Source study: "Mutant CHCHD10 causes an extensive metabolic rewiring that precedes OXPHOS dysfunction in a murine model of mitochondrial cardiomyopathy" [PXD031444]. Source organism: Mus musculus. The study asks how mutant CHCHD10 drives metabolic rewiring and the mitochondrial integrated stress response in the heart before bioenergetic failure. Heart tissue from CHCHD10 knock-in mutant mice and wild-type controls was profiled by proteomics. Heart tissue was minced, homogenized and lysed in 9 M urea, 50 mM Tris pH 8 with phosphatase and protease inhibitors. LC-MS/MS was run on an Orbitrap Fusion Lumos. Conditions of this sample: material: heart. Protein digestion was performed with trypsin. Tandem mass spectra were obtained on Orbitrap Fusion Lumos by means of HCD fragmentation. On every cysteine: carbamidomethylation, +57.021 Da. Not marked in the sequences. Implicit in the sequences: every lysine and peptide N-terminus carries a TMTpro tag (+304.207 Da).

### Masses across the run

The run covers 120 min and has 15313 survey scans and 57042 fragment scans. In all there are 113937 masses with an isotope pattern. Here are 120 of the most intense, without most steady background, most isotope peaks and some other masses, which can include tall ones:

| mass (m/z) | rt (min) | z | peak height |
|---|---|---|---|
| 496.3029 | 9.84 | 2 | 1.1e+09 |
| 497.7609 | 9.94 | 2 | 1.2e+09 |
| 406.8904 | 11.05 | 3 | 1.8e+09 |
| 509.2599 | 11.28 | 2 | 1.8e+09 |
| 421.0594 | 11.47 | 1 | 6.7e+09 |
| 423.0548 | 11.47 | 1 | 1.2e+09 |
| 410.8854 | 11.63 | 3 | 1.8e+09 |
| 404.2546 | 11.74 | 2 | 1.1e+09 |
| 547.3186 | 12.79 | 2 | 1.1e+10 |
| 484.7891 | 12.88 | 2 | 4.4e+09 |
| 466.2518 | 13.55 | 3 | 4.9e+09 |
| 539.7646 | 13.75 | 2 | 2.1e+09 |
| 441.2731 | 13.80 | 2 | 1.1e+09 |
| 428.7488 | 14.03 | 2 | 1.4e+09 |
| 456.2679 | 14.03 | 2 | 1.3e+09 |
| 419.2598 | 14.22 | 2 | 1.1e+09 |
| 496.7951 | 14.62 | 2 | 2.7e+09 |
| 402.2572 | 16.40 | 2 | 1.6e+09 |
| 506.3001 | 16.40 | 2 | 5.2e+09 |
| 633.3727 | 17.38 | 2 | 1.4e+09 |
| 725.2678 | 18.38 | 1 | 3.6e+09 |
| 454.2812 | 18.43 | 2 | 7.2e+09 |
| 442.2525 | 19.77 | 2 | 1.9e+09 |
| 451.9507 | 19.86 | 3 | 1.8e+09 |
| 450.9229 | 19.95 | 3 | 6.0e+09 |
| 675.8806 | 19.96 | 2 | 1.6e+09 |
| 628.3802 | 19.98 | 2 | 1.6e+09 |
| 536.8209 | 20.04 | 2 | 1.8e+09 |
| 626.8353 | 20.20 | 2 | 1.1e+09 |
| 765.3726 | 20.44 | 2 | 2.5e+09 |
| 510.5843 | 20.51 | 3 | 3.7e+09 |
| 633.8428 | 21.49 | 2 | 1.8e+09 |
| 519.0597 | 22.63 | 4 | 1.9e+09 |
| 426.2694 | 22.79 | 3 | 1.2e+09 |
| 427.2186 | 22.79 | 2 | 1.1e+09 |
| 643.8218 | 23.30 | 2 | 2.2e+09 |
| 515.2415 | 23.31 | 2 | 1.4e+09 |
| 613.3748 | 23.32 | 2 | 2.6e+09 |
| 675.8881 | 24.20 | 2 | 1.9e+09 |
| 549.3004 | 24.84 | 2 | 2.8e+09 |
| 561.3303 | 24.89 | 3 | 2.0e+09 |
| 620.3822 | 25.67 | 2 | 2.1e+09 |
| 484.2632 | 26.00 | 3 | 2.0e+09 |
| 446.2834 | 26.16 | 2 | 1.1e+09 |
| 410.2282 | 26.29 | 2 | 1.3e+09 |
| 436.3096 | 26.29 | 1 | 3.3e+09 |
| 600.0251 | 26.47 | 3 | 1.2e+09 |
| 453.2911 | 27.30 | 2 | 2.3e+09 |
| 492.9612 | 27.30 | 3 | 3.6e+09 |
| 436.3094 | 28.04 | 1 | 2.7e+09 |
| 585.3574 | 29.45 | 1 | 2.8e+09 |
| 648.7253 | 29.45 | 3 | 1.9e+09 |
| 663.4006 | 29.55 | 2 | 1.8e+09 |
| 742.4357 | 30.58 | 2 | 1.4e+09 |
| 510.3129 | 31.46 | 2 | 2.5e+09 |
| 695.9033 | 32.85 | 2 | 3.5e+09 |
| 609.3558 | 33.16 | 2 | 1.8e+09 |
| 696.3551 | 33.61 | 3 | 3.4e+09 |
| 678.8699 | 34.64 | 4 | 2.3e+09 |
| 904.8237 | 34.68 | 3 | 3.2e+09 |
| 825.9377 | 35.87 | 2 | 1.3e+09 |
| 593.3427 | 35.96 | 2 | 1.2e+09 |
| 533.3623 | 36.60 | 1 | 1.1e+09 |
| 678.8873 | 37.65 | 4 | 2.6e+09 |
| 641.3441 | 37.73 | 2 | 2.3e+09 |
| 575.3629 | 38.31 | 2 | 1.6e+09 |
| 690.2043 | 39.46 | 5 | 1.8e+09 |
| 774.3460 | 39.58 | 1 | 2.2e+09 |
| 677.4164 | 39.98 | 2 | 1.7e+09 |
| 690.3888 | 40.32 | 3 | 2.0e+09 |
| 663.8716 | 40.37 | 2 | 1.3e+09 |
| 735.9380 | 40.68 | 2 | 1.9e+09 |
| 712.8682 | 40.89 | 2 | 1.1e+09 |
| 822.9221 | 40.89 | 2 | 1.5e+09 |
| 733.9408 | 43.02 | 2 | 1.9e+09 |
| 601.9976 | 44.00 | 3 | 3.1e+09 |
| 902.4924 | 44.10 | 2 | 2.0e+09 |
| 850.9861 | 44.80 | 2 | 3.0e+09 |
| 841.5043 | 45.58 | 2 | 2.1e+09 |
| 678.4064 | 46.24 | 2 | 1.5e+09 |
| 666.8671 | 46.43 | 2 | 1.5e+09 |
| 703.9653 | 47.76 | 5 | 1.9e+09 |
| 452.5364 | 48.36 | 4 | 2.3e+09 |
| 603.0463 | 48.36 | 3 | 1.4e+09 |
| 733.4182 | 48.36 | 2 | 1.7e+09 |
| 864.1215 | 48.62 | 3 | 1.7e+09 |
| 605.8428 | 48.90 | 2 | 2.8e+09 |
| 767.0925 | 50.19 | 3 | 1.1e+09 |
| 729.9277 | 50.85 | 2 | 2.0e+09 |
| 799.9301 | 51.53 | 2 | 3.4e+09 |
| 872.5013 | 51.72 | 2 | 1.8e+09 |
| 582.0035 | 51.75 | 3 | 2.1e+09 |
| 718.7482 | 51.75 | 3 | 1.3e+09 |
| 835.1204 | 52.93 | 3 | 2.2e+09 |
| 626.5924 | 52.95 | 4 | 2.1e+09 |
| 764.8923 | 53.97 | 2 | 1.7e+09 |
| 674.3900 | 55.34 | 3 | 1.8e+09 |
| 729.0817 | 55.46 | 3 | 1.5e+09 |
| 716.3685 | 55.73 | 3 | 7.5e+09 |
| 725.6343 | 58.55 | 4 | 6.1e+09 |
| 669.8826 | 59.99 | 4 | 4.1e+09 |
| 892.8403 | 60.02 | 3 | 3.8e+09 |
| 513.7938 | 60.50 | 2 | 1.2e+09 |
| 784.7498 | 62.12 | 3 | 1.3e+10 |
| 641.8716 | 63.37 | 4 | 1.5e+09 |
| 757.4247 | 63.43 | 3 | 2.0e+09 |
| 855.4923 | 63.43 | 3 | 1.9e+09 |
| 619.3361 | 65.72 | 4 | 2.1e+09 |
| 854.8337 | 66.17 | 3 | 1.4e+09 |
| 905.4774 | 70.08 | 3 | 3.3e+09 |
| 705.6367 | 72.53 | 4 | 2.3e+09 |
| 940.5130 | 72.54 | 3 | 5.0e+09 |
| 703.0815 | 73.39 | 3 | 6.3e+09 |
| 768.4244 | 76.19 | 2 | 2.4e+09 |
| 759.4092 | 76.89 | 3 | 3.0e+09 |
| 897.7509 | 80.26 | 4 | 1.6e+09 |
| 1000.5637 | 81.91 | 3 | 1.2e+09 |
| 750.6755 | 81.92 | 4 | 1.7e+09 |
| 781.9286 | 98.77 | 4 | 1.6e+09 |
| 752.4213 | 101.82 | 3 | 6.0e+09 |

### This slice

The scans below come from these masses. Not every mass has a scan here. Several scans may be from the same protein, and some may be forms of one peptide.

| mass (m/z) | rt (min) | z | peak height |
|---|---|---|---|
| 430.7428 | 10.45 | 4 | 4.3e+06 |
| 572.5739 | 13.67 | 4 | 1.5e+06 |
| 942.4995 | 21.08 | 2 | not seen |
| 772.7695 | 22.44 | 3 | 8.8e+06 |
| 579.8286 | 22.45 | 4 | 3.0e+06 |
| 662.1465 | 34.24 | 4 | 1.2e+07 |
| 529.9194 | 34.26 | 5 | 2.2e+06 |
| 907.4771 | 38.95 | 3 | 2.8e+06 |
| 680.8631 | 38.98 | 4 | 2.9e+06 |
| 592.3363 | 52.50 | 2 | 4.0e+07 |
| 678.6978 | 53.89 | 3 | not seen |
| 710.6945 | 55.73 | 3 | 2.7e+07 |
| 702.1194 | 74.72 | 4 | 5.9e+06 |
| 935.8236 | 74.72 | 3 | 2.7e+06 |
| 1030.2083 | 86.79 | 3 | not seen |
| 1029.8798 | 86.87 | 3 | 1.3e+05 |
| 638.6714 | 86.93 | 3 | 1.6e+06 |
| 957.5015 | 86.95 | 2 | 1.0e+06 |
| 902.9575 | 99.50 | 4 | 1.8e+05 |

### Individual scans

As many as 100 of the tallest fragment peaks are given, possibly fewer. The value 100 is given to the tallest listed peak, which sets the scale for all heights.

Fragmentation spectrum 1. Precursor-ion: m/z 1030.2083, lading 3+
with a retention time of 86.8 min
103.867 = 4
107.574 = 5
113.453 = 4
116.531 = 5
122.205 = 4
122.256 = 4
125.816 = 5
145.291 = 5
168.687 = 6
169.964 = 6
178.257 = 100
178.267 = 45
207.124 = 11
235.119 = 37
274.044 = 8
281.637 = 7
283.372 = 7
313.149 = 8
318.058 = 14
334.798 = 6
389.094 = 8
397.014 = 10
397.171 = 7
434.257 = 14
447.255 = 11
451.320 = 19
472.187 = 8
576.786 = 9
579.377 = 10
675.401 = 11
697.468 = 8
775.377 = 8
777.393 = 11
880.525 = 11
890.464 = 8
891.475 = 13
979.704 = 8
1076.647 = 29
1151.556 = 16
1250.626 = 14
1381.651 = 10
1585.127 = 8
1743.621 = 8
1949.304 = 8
Matched peaks: 451.320 -> y(1) +K | 579.377 -> y(2) +Q | 880.525 -> y(5) +GMI | 1076.647 -> y(7) +PV | 434.257 -> b(1) +E | 675.401 -> b(3) +LQ | 891.475 -> b(5) +SE | 1151.556 -> b(7) +ME | 1250.626 -> b(8) +V
Proposed peptide: ELQSEMEVMAPDPHLPVGMIQK selected as M+1 (90%)

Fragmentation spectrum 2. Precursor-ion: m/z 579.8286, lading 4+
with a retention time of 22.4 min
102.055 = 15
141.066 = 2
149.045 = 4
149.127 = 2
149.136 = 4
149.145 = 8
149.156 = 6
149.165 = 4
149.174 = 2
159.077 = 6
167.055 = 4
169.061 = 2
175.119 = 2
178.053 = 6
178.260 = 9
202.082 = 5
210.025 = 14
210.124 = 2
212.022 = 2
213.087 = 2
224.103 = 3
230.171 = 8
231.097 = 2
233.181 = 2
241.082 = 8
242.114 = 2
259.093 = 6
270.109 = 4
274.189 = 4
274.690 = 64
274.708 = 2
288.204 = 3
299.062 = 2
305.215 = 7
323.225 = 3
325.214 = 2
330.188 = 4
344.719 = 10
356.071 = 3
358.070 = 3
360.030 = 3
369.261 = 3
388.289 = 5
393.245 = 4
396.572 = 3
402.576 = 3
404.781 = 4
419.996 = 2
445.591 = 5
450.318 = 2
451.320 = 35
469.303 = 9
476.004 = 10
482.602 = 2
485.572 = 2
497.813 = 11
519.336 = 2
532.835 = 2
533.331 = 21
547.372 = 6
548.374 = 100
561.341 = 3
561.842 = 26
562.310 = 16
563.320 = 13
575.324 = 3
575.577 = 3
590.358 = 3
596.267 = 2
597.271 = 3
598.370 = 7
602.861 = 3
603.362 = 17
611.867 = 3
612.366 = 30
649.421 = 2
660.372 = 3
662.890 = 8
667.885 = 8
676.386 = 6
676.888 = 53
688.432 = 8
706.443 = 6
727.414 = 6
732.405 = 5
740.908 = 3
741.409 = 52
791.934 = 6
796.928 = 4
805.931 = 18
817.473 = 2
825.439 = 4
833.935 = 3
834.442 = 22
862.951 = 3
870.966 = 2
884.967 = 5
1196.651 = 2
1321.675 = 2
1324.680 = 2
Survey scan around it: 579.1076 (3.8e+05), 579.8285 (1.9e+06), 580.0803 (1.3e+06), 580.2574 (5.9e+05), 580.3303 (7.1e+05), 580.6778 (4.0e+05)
Matched peaks: 451.320 -> y(1) +K | 548.374 -> y(2) +P | 274.690 -> y(2)^2 | 649.421 -> y(3) +T | 325.214 -> y(3)^2 | 706.443 -> y(4) +G | 369.261 -> b(1)^2 +K | 404.781 -> b(2)^2 +A | 469.303 -> b(3)^2 +E | 497.813 -> b(4)^2 +G | 533.331 -> b(5)^2 +A | 561.842 -> b(6)^2 +G | 612.366 -> b(7)^2 +T | 676.888 -> b(8)^2 +E | 741.409 -> b(9)^2 +E | 805.931 -> b(10)^2 +E | 834.442 -> b(11)^2 +G | 884.967 -> b(12)^2 +T | 688.432 -> y(4)-H2O | 344.719 -> y(4)-H2O^2 | 817.473 -> y(5)-H2O | 603.362 -> b(7)-H2O^2 | 667.885 -> b(8)-H2O^2 | 732.405 -> b(9)-H2O^2 | 796.928 -> b(10)-H2O^2 | 825.439 -> b(11)-H2O^2 | 575.324 -> prec-H2O^4 | 575.577 -> prec-NH3^4 | 141.066 -> GT-H2O internal | 159.077 -> GT internal | 213.087 -> TE-H2O internal | 231.097 -> TE internal | 241.082 -> EE-H2O internal | 259.093 -> EE internal | 102.055 -> imm E | 305.215 -> tag ion
Proposed peptide: KAEGAGTEEEGTPK (99%)

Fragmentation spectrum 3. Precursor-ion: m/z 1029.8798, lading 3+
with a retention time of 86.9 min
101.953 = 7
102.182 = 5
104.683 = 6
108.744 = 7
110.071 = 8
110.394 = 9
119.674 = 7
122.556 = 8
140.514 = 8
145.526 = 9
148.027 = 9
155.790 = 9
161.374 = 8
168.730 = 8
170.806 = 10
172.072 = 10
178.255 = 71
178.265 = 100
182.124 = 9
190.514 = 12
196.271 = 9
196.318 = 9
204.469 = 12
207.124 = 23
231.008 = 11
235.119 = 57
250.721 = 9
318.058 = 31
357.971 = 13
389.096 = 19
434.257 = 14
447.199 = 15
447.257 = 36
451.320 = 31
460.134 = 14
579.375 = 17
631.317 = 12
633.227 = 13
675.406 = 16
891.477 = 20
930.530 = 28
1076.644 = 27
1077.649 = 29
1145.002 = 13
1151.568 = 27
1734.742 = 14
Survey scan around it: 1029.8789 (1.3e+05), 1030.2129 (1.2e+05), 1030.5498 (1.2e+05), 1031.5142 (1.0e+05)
Matched peaks: 451.320 -> y(1) +K | 579.375 -> y(2) +Q | 1076.644 -> y(7) | 434.257 -> b(1) +E | 675.406 -> b(3) +LQ | 891.477 -> b(5) +SE | 1151.568 -> b(7) +ME | 110.071 -> imm H | 1077.649 -> y(7) 13C
Proposed peptide: ELQSEMEVMAPDPHLPVGMIQK (90%)

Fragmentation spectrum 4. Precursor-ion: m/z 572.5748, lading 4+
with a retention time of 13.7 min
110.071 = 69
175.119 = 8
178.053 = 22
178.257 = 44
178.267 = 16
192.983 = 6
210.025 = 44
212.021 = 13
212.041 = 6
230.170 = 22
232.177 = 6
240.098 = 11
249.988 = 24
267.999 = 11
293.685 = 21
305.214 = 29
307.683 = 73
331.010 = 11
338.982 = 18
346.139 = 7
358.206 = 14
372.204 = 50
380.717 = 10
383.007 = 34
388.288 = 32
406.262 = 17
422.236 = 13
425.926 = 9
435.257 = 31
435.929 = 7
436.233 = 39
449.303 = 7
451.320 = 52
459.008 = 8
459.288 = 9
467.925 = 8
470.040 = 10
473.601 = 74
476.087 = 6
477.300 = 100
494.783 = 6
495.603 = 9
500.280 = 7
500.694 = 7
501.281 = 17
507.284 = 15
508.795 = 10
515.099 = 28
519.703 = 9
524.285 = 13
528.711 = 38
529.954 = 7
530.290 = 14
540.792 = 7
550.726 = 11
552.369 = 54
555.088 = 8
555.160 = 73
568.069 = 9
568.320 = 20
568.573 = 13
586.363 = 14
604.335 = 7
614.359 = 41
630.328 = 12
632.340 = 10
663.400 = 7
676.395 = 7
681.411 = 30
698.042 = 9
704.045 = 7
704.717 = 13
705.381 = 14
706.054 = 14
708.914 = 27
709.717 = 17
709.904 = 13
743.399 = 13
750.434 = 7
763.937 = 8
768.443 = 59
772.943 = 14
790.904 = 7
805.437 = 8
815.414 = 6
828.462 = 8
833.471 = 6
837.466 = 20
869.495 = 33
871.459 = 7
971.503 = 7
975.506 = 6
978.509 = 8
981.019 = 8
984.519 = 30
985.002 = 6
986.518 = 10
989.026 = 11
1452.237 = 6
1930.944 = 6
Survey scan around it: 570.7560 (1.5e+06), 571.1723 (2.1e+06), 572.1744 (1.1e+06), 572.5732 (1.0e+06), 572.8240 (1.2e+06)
Matched peaks: 451.320 -> y(1) +K | 552.369 -> y(2) +T | 681.411 -> y(3) +E | 768.443 -> y(4) +S | 869.495 -> y(5) +T | 984.519 -> y(6) +D | 708.914 -> y(7)^2 +K | 772.943 -> y(8)^2 +Q | 837.466 -> y(9)^2 +E | 604.335 -> y(10)^3 +H | 406.262 -> b(1) +T | 477.300 -> b(2) +A | 614.359 -> b(3) +H | 307.683 -> b(3)^2 | 743.399 -> b(4) +E | 372.204 -> b(4)^2 | 871.459 -> b(5) +Q | 436.233 -> b(5)^2 | 435.257 -> b(6)^3 +K | 709.904 -> b(7)^2 +D | 473.601 -> b(7)^3 | 507.284 -> b(8)^3 +T | 663.400 -> y(3)-H2O | 750.434 -> y(4)-H2O | 763.937 -> y(8)-H2O^2 | 828.462 -> y(9)-H2O^2 | 459.288 -> b(2)-H2O | 449.303 -> a(2) | 586.363 -> a(3) | 568.069 -> prec-H2O^4 | 568.320 -> prec-NH3^4 | 676.395 -> QKD internal | 805.437 -> EQKD internal | 110.071 -> imm H | 305.214 -> tag ion | 568.573 -> prec-NH3^4 13C
Proposed peptide: TAHEQKDTSETK (99%)

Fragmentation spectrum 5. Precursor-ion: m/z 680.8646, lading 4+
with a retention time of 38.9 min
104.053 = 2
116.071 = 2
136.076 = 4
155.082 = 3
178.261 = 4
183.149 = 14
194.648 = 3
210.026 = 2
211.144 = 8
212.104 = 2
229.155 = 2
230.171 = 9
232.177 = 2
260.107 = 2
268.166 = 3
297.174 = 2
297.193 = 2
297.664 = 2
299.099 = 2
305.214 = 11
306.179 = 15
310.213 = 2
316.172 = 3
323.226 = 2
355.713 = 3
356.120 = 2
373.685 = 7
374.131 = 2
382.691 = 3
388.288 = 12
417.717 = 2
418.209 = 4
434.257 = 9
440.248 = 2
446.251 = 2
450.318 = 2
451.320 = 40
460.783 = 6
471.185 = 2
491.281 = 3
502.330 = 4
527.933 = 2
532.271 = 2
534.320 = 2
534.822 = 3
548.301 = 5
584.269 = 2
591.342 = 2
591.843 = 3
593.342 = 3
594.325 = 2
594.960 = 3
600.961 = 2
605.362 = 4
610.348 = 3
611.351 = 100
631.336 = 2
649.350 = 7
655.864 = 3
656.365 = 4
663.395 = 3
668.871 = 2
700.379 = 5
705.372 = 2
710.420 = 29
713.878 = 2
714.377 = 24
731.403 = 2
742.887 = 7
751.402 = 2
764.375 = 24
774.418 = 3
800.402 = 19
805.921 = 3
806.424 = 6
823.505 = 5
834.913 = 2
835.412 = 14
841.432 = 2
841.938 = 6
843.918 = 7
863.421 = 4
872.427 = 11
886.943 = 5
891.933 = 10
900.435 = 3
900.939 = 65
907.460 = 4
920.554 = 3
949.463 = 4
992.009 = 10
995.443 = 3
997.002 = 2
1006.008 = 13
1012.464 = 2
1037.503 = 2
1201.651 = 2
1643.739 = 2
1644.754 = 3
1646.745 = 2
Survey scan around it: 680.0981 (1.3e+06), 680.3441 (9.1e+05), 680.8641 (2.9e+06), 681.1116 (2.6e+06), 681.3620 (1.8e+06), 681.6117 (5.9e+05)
Matched peaks: 451.320 -> y(1) +K | 611.351 -> y(2) +C | 306.179 -> y(2)^2 | 710.420 -> y(3) +V | 355.713 -> y(3)^2 | 823.505 -> y(4) +L | 920.554 -> y(5) +P | 460.783 -> y(5)^2 | 434.257 -> b(1) +E | 491.281 -> b(2) +G | 548.301 -> b(3) +G | 649.350 -> b(4) +T | 764.375 -> b(5) +D | 835.412 -> b(6) +A | 995.443 -> b(7) +C | 714.377 -> b(8)^2 +K | 742.887 -> b(9)^2 +G | 800.402 -> b(10)^2 +D | 843.918 -> b(11)^2 +S | 872.427 -> b(12)^2 +G | 900.939 -> b(13)^2 +G | 949.463 -> b(14)^2 +P | 1006.008 -> b(15)^2 +L | 593.342 -> y(2)-H2O | 594.325 -> y(2)-NH3 | 297.664 -> y(2)-NH3^2 | 631.336 -> b(4)-H2O | 705.372 -> b(8)-H2O^2 | 834.913 -> b(11)-H2O^2 | 863.421 -> b(12)-H2O^2 | 891.933 -> b(13)-H2O^2 | 997.002 -> b(15)-H2O^2 | 155.082 -> GP internal | 183.149 -> PL-CO internal | 211.144 -> PL internal | 212.104 -> GGP internal | 260.107 -> VC internal | 268.166 -> GPL internal | 310.213 -> PLV internal | 605.362 -> KGD internal | 305.214 -> tag ion
Proposed peptide: EGGTDACKGDSGGPLVCK (90%)

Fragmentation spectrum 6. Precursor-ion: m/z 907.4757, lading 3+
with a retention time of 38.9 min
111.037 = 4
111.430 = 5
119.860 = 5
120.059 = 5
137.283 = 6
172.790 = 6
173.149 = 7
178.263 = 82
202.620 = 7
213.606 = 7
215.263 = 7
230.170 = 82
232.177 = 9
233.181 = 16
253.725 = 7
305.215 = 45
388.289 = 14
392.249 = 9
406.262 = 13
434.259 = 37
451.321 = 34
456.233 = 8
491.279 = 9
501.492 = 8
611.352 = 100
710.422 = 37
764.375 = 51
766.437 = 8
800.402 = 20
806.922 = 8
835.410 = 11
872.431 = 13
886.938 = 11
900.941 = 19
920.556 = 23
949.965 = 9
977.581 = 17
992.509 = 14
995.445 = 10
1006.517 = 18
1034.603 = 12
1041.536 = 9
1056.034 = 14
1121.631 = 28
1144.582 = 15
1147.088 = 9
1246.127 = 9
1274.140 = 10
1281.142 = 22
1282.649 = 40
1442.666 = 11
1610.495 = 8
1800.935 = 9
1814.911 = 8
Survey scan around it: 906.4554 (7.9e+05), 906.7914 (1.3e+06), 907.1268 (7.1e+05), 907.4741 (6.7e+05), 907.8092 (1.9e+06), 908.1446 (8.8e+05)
Same neutral mass as scan 5, at another charge and at about the same time. Shared peaks include scan 5's b(7), b(10)^2, b(12)^2, b(13)^2, y(1), y(2), y(3) and y(5).
Matched peaks: 451.321 -> y(1) +K | 611.352 -> y(2) +C | 710.422 -> y(3) +V | 920.556 -> y(5) +PL | 977.581 -> y(6) +G | 1034.603 -> y(7) +G | 1121.631 -> y(8) +S | 434.259 -> b(1) +E | 491.279 -> b(2) +G | 764.375 -> b(5) +GTD | 835.410 -> b(6) +A | 995.445 -> b(7) +C | 800.402 -> b(10)^2 +KGD | 872.431 -> b(12)^2 +SG | 900.941 -> b(13)^2 +G | 406.262 -> a(1) | 305.215 -> tag ion
Proposed peptide: EGGTDACKGDSGGPLVCK (99%)

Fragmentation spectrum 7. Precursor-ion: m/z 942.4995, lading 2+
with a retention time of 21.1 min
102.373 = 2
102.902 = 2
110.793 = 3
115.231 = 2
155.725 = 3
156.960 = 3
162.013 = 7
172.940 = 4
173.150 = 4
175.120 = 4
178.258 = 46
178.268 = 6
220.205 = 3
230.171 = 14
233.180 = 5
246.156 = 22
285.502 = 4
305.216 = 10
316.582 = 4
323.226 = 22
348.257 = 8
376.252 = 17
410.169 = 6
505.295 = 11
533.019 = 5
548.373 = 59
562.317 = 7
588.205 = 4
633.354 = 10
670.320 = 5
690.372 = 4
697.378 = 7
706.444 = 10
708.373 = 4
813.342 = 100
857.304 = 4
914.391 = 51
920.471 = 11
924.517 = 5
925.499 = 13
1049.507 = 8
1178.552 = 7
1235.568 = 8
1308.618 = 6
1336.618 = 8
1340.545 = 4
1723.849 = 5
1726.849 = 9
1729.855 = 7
Matched peaks: 548.373 -> y(2) +PK | 706.444 -> y(4) +GT | 376.252 -> b(1) +A | 505.295 -> b(2) +E | 562.317 -> b(3) +G | 633.354 -> b(4) +A | 690.372 -> b(5) +G | 920.471 -> b(7) +TE | 1049.507 -> b(8) +E | 1178.552 -> b(9) +E | 1235.568 -> b(10) +G | 1336.618 -> b(11) +T | 348.257 -> a(1) | 1308.618 -> a(11) | 305.216 -> tag ion
Proposed peptide: AEGAGTEEEGTPK (99%)

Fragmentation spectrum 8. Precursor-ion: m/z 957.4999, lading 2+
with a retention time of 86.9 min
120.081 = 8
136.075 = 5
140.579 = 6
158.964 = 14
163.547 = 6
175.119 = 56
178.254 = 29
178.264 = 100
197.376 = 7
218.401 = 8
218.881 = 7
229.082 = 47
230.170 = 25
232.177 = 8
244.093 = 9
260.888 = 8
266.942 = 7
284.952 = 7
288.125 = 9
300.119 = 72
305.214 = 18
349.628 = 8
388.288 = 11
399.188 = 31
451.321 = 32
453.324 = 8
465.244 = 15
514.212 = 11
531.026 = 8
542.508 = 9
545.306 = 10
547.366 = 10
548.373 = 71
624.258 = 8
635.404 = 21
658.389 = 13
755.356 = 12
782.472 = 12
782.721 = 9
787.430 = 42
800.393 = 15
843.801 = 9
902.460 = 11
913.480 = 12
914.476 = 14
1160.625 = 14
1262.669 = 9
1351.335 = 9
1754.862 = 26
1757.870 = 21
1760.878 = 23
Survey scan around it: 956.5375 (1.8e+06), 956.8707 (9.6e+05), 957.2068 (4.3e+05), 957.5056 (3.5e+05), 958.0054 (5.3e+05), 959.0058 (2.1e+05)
Matched peaks: 175.119 -> y(1) +R | 545.306 -> y(5) | 658.389 -> y(6) +L | 787.430 -> y(7) +E | 902.460 -> y(8) +D | 465.244 -> b(1) +C | 800.393 -> b(4) +TSF | 913.480 -> b(5) +L | 120.081 -> imm F | 305.214 -> tag ion
Proposed peptide: CTSFLVDELGVVDR (99%)

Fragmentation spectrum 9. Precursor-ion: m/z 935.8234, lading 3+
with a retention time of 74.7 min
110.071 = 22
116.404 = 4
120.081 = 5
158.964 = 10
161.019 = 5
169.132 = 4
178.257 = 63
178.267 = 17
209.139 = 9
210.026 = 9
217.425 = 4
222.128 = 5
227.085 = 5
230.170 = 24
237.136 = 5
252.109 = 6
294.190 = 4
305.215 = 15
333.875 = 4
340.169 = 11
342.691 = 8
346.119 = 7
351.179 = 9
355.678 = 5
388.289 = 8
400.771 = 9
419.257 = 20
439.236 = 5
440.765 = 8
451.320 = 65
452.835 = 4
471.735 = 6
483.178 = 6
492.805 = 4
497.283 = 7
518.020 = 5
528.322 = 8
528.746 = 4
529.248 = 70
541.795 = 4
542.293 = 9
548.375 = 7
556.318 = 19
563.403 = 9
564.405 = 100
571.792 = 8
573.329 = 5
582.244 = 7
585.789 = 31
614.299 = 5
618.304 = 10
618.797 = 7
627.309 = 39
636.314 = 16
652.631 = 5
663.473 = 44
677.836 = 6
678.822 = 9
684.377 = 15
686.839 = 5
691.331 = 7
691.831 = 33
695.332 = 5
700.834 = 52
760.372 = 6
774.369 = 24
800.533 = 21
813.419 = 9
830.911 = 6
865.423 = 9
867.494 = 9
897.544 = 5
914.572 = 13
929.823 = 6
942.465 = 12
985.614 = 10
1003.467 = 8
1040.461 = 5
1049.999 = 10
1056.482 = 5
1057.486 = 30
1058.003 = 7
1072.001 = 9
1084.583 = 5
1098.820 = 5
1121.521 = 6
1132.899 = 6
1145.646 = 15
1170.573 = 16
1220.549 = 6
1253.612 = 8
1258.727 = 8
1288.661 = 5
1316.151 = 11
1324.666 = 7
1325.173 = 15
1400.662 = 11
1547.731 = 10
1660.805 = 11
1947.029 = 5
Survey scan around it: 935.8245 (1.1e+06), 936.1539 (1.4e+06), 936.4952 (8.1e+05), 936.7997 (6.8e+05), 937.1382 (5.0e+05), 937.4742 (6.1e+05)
Matched peaks: 451.320 -> y(1) +K | 564.405 -> y(2) +L | 663.473 -> y(3) +V | 800.533 -> y(4) +H | 400.771 -> y(4)^2 | 914.572 -> y(5) +N | 985.614 -> y(6) +A | 1145.646 -> y(7) +C | 573.329 -> y(7)^2 | 1258.727 -> y(8) +L | 419.257 -> b(1) +N | 556.318 -> b(2) +H | 684.377 -> b(3) +Q | 342.691 -> b(3)^2 | 813.419 -> b(4) +E | 942.465 -> b(5) +E | 471.735 -> b(5)^2 | 1057.486 -> b(6) +D | 529.248 -> b(6)^2 | 1170.573 -> b(7) +L | 585.789 -> b(7)^2 | 636.314 -> b(8)^2 +T | 1400.662 -> b(9) +E | 700.834 -> b(9)^2 | 1547.731 -> b(10) +F | 774.369 -> b(10)^2 | 1660.805 -> b(11) +L | 830.911 -> b(11)^2 | 1003.467 -> b(14)^2 +CAN | 1072.001 -> b(15)^2 +H | 1121.521 -> b(16)^2 +V | 897.544 -> y(5)-NH3 | 1040.461 -> b(6)-NH3 | 1253.612 -> b(8)-H2O | 627.309 -> b(8)-H2O^2 | 691.831 -> b(9)-H2O^2 | 528.322 -> a(2) | 929.823 -> prec-H2O^3 | 209.139 -> HV-CO internal | 237.136 -> HV internal | 252.109 -> NH internal | 346.119 -> CAN internal | 351.179 -> NHV internal | 483.178 -> CANH internal | 110.071 -> imm H | 120.081 -> imm F | 305.215 -> tag ion
Proposed peptide: NHQEEDLTEFLCANHVLK (99%)

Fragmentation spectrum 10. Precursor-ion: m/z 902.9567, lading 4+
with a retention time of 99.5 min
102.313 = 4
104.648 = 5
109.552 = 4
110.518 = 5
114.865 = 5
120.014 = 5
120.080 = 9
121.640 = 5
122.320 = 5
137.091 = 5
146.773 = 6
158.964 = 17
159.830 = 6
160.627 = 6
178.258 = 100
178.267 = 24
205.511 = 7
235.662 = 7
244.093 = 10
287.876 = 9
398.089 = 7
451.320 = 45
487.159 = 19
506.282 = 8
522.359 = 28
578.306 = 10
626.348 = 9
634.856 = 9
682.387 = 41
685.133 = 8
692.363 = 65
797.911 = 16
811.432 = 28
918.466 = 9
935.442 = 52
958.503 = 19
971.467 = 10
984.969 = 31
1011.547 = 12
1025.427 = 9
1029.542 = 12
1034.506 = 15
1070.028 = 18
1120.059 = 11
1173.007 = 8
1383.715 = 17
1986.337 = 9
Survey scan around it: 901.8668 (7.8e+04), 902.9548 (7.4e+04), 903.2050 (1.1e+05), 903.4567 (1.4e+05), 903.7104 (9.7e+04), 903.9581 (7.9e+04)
Matched peaks: 451.320 -> y(1) +K | 522.359 -> y(2) +A | 682.387 -> y(3) +C | 811.432 -> y(4) +E | 958.503 -> y(5) +F | 1029.542 -> y(6) +A | 1011.547 -> b(7) | 506.282 -> b(7)^2 | 578.306 -> b(9)^2 +GS | 634.856 -> b(10)^2 +I | 1383.715 -> b(11) +D | 692.363 -> b(11)^2 | 797.911 -> b(13)^2 +PN | 935.442 -> b(15)^2 +CD | 984.969 -> b(16)^2 +V | 1034.506 -> b(17)^2 +V | 1070.028 -> b(18)^2 +A | 244.093 -> QD internal | 487.159 -> DPNC internal | 120.080 -> imm F
Proposed peptide: TGNPSHIGSIDPNCDVVAVVQDAFECAK (99%)

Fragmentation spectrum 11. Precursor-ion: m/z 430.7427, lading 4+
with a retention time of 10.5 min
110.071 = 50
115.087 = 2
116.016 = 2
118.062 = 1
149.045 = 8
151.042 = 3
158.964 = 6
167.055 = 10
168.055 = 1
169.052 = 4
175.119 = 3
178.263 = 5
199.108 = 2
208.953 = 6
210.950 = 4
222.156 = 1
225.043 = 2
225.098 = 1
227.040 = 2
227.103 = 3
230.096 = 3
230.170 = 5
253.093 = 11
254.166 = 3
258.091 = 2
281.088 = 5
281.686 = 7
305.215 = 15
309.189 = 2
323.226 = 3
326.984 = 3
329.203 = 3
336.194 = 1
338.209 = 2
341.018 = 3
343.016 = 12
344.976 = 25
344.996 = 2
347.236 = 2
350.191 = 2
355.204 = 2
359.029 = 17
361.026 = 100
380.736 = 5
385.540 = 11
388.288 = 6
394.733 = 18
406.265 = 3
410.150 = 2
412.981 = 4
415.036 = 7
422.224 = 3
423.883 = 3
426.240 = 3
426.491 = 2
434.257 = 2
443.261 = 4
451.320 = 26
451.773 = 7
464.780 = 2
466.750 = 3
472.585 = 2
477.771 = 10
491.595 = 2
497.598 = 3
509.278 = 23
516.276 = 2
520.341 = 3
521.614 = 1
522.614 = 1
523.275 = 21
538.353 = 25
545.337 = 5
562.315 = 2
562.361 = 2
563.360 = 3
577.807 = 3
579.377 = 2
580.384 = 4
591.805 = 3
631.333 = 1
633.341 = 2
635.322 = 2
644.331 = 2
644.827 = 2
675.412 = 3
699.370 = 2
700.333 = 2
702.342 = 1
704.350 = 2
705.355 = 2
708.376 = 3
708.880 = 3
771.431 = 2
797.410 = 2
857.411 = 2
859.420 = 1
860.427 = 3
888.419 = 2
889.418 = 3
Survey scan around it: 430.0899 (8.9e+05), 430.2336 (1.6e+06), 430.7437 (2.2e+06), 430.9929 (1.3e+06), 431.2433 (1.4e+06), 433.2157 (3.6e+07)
Matched peaks: 451.320 -> y(1) +K | 538.353 -> y(2) +S | 675.412 -> y(3) +H | 338.209 -> y(3)^2 | 466.750 -> y(5)^2 +PC | 406.265 -> b(1) +T | 562.361 -> b(2) +R | 281.686 -> b(2)^2 | 394.733 -> b(4)^2 +PE | 443.261 -> b(5)^2 +P | 523.275 -> b(6)^2 +C | 591.805 -> b(7)^2 +H | 635.322 -> b(8)^2 +S | 423.883 -> b(8)^3 | 520.341 -> y(2)-H2O | 329.203 -> y(3)-H2O^2 | 545.337 -> b(2)-NH3 | 771.431 -> b(4)-NH3 | 434.257 -> b(5)-H2O^2 | 426.240 -> prec-H2O^4 | 426.491 -> prec-NH3^4 | 110.071 -> imm H | 305.215 -> tag ion
Proposed peptide: TRPEPCHSK (99%)

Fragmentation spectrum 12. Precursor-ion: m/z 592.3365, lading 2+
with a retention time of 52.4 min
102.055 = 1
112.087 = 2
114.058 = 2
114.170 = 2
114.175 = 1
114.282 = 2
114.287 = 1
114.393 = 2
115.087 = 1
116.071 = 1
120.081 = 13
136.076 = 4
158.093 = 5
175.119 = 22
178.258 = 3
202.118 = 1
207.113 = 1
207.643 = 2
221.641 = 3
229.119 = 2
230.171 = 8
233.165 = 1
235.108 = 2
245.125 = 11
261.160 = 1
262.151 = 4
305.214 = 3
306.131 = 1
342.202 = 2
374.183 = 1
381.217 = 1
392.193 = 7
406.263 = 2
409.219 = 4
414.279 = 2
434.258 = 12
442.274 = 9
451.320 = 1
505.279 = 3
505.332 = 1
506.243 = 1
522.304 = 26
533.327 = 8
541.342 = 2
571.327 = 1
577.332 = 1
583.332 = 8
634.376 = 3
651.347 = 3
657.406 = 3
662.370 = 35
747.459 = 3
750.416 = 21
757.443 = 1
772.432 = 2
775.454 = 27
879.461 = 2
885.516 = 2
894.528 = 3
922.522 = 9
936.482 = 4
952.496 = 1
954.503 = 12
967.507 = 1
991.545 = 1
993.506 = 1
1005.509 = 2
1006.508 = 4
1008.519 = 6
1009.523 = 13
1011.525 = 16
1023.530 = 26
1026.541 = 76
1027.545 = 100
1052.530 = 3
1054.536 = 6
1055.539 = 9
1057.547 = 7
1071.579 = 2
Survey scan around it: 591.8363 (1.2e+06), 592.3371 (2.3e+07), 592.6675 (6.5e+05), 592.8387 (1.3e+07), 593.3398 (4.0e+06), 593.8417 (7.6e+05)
Matched peaks: 175.119 -> y(1) +R | 262.151 -> y(2) +S | 409.219 -> y(3) +F | 522.304 -> y(4) +L | 651.347 -> y(5) +E | 750.416 -> y(6) +V | 434.258 -> b(1) +E | 533.327 -> b(2) +V | 662.370 -> b(3) +E | 775.454 -> b(4) +L | 922.522 -> b(5) +F | 158.093 -> y(1)-NH3 | 245.125 -> y(2)-NH3 | 392.193 -> y(3)-NH3 | 505.279 -> y(4)-NH3 | 757.443 -> b(4)-H2O | 991.545 -> b(6)-H2O | 406.263 -> a(1) | 505.332 -> a(2) | 634.376 -> a(3) | 747.459 -> a(4) | 894.528 -> a(5) | 583.332 -> prec-H2O^2 | 342.202 -> VEL internal | 102.055 -> imm E | 112.087 -> imm R-NH3 | 120.081 -> imm F | 305.214 -> tag ion
Proposed peptide: EVELFSR (99%)

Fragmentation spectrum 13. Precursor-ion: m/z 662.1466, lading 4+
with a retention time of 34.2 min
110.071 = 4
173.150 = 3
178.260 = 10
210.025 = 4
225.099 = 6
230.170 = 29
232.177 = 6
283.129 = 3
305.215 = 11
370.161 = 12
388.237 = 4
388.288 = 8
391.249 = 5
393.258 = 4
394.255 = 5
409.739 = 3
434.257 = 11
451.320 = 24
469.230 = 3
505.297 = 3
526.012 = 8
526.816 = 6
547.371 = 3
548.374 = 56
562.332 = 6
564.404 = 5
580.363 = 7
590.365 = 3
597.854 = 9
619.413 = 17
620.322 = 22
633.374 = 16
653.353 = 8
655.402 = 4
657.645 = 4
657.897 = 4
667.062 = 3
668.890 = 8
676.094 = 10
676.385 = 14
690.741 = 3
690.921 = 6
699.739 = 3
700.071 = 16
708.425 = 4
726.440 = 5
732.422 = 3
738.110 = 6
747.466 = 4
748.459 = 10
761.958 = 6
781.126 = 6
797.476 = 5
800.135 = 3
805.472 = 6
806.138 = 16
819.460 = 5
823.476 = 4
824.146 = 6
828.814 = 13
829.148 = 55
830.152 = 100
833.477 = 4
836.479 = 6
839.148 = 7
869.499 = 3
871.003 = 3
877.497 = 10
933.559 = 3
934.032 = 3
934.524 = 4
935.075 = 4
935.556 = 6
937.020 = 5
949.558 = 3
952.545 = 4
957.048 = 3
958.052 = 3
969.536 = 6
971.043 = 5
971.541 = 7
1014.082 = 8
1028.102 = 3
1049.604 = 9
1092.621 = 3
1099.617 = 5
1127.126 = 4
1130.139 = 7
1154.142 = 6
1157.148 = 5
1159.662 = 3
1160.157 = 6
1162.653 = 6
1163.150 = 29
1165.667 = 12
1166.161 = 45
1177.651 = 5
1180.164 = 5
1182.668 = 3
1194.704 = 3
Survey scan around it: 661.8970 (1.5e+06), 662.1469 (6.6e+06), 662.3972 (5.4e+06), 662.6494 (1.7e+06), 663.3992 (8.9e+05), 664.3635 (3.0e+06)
Matched peaks: 451.320 -> y(1) +K | 548.374 -> y(2) +P | 619.413 -> y(3) +A | 748.459 -> y(4) +E | 877.497 -> y(5) +E | 655.402 -> y(6)^2 +K | 690.921 -> y(7)^2 +A | 726.440 -> y(8)^2 +A | 761.958 -> y(9)^2 +A | 797.476 -> y(10)^2 +A | 676.094 -> y(11)^3 +K | 738.110 -> y(13)^3 +AD | 434.257 -> b(1) +E | 505.297 -> b(2) +A | 620.322 -> b(3) +D | 526.816 -> b(4)^2 +K | 562.332 -> b(5)^2 +A | 1194.704 -> b(6) +A | 597.854 -> b(6)^2 | 633.374 -> b(7)^2 +A | 668.890 -> b(8)^2 +A | 590.365 -> b(9)^3 +K | 949.558 -> b(10)^2 +E | 1014.082 -> b(11)^2 +E | 676.385 -> b(11)^3 | 1049.604 -> b(12)^2 +A | 700.071 -> b(12)^3 | 732.422 -> b(13)^3 +P | 657.645 -> prec-H2O^4 | 657.897 -> prec-NH3^4 | 305.215 -> tag ion
Proposed peptide: EADKAAAAKEEAPK (99%)

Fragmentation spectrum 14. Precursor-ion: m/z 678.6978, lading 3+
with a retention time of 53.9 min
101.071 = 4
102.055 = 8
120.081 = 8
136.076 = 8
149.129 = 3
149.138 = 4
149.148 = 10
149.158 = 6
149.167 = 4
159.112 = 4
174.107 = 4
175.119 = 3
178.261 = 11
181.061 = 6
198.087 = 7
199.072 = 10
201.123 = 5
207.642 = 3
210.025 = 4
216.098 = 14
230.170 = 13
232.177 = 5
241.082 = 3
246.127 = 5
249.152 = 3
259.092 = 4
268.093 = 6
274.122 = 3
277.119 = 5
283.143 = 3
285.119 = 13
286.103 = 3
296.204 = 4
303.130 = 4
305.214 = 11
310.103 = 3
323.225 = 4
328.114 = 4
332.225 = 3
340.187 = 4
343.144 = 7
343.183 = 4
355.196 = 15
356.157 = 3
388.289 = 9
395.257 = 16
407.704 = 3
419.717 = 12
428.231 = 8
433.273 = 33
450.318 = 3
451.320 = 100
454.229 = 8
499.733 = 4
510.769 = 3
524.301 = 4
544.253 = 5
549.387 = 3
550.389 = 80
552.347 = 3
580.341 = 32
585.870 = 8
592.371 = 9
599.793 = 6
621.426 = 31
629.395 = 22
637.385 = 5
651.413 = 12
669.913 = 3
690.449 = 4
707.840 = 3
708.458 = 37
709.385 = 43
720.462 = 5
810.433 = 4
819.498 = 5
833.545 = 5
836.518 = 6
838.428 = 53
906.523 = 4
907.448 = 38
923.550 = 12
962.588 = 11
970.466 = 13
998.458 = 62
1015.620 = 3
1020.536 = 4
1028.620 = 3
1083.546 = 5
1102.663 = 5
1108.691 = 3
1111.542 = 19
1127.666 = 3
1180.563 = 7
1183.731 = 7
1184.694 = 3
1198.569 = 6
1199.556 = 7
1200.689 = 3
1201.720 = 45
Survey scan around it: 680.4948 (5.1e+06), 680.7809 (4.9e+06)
Matched peaks: 451.320 -> y(1) +K | 550.389 -> y(2) +V | 621.426 -> y(3) +A | 708.458 -> y(4) +S | 836.518 -> y(5) +Q | 923.550 -> y(6) +S | 433.273 -> b(1) +Q | 580.341 -> b(2) +F | 709.385 -> b(3) +E | 838.428 -> b(4) +E | 998.458 -> b(5) +C | 1111.542 -> b(6) +I | 1198.569 -> b(7) +S | 690.449 -> y(4)-H2O | 819.498 -> y(5)-NH3 | 906.523 -> y(6)-NH3 | 1180.563 -> b(7)-H2O | 552.347 -> a(2) | 810.433 -> a(4) | 970.466 -> a(5) | 1083.546 -> a(6) | 198.087 -> SQ-H2O internal | 201.123 -> IS internal | 216.098 -> SQ internal | 241.082 -> EE-H2O internal | 246.127 -> CI-CO internal | 259.092 -> EE internal | 274.122 -> CI internal | 277.119 -> FE internal | 285.119 -> SQS-H2O internal | 303.130 -> SQS internal | 101.071 -> imm Q | 102.055 -> imm E | 120.081 -> imm F | 305.214 -> tag ion
Proposed peptide: QFEECISQSAVK (99%)

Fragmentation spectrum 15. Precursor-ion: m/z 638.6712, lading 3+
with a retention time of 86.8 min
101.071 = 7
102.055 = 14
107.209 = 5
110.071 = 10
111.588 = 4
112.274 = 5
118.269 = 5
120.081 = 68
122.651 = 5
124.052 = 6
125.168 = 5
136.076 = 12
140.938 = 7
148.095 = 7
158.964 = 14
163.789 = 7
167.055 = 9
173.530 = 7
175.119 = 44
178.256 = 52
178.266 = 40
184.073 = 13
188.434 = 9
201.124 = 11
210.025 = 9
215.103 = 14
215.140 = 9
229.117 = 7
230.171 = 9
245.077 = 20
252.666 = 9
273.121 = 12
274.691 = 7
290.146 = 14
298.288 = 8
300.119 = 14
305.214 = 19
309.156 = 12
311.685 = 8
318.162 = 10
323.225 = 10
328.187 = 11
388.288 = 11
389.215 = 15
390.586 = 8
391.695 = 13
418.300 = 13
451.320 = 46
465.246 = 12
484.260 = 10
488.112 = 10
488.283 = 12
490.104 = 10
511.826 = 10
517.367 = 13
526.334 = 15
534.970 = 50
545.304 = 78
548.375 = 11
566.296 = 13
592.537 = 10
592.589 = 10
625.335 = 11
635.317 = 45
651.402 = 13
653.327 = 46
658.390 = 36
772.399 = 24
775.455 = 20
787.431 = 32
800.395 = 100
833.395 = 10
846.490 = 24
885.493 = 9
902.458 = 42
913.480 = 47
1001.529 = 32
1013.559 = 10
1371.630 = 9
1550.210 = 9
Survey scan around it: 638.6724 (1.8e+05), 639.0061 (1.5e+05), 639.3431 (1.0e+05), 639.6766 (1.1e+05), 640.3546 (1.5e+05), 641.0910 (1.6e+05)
Same neutral mass as scan 8, in a different charge state and at about the same time. The peaks in common include scan 8's b(1), b(4), b(5), y(1), y(5), y(6), y(7) and y(8).
Matched peaks: 175.119 -> y(1) +R | 290.146 -> y(2) +D | 389.215 -> y(3) +V | 488.283 -> y(4) +V | 545.304 -> y(5) +G | 658.390 -> y(6) +L | 787.431 -> y(7) +E | 902.458 -> y(8) +D | 1001.529 -> y(9) +V | 465.246 -> b(1) +C | 566.296 -> b(2) +T | 653.327 -> b(3) +S | 800.395 -> b(4) +F | 913.480 -> b(5) +L | 273.121 -> y(2)-NH3 | 635.317 -> b(3)-H2O | 625.335 -> a(3) | 772.399 -> a(4) | 215.103 -> VD internal | 245.077 -> DE internal | 328.187 -> LVD internal | 102.055 -> imm E | 120.081 -> imm F | 305.214 -> tag ion
Proposed peptide: CTSFLVDELGVVDR (99%)

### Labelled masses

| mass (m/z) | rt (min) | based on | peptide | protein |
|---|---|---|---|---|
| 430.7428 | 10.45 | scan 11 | TRPEPCHSK | Klkb1 |
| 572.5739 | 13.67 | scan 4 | TAHEQKDTSETK | Lmod3 |
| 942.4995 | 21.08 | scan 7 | AEGAGTEEEGTPK | Basp1 |
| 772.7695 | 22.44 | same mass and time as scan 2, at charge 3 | KAEGAGTEEEGTPK | Basp1 |
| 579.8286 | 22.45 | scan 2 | KAEGAGTEEEGTPK | Basp1 |
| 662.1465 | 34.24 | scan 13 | EADKAAAAKEEAPK | Basp1 |
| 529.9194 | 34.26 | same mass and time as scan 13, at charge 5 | EADKAAAAKEEAPK | Basp1 |
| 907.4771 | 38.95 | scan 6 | EGGTDACKGDSGGPLVCK | Klkb1 |
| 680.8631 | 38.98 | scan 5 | EGGTDACKGDSGGPLVCK | Klkb1 |
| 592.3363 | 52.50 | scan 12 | EVELFSR | Pdk4 |
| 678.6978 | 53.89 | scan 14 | QFEECISQSAVK | Mfn2 |
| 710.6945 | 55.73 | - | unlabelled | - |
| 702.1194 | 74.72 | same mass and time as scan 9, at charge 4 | NHQEEDLTEFLCANHVLK | Cnpy3 |
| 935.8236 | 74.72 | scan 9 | NHQEEDLTEFLCANHVLK | Cnpy3 |
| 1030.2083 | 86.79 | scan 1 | ELQSEMEVMAPDPHLPVGMIQK selected as M+1 | Lmod3 |
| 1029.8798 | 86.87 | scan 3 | ELQSEMEVMAPDPHLPVGMIQK | Lmod3 |
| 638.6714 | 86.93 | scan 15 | CTSFLVDELGVVDR | Mfn2 |
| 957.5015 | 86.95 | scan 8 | CTSFLVDELGVVDR | Mfn2 |
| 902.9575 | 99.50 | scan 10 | TGNPSHIGSIDPNCDVVAVVQDAFECAK | Pdk4 |

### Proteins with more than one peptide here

- Scans 1, 3 and 4: 2 peptides of Leiomodin-3 (Lmod3, E9QA62). These scans cover residues 34-55 and 206-217 of its 571 residues.
- Scans 2, 7 and 13: 3 peptides of Brain acid soluble protein 1 (Basp1, Q91XV3). These scans cover residues 25-38 and 73-86 of its 226 residues.
- Scans 5, 6 and 11: 2 peptides of Plasma kallikrein (Klkb1, P26262). These scans cover residues 287-295 and 568-585 of its 638 residues.
- Scans 8, 14 and 15: 2 peptides of Mitofusin-2 (Mfn2, Q80U63). These scans cover residues 281-294 and 344-355 of its 757 residues.
- Scans 10 and 12: 2 peptides of [Pyruvate dehydrogenase (acetyl-transferring)] kinase isozyme 4, mitochondrial (Pdk4, O70571). These scans cover residues 23-29 and 185-212 of its 412 residues.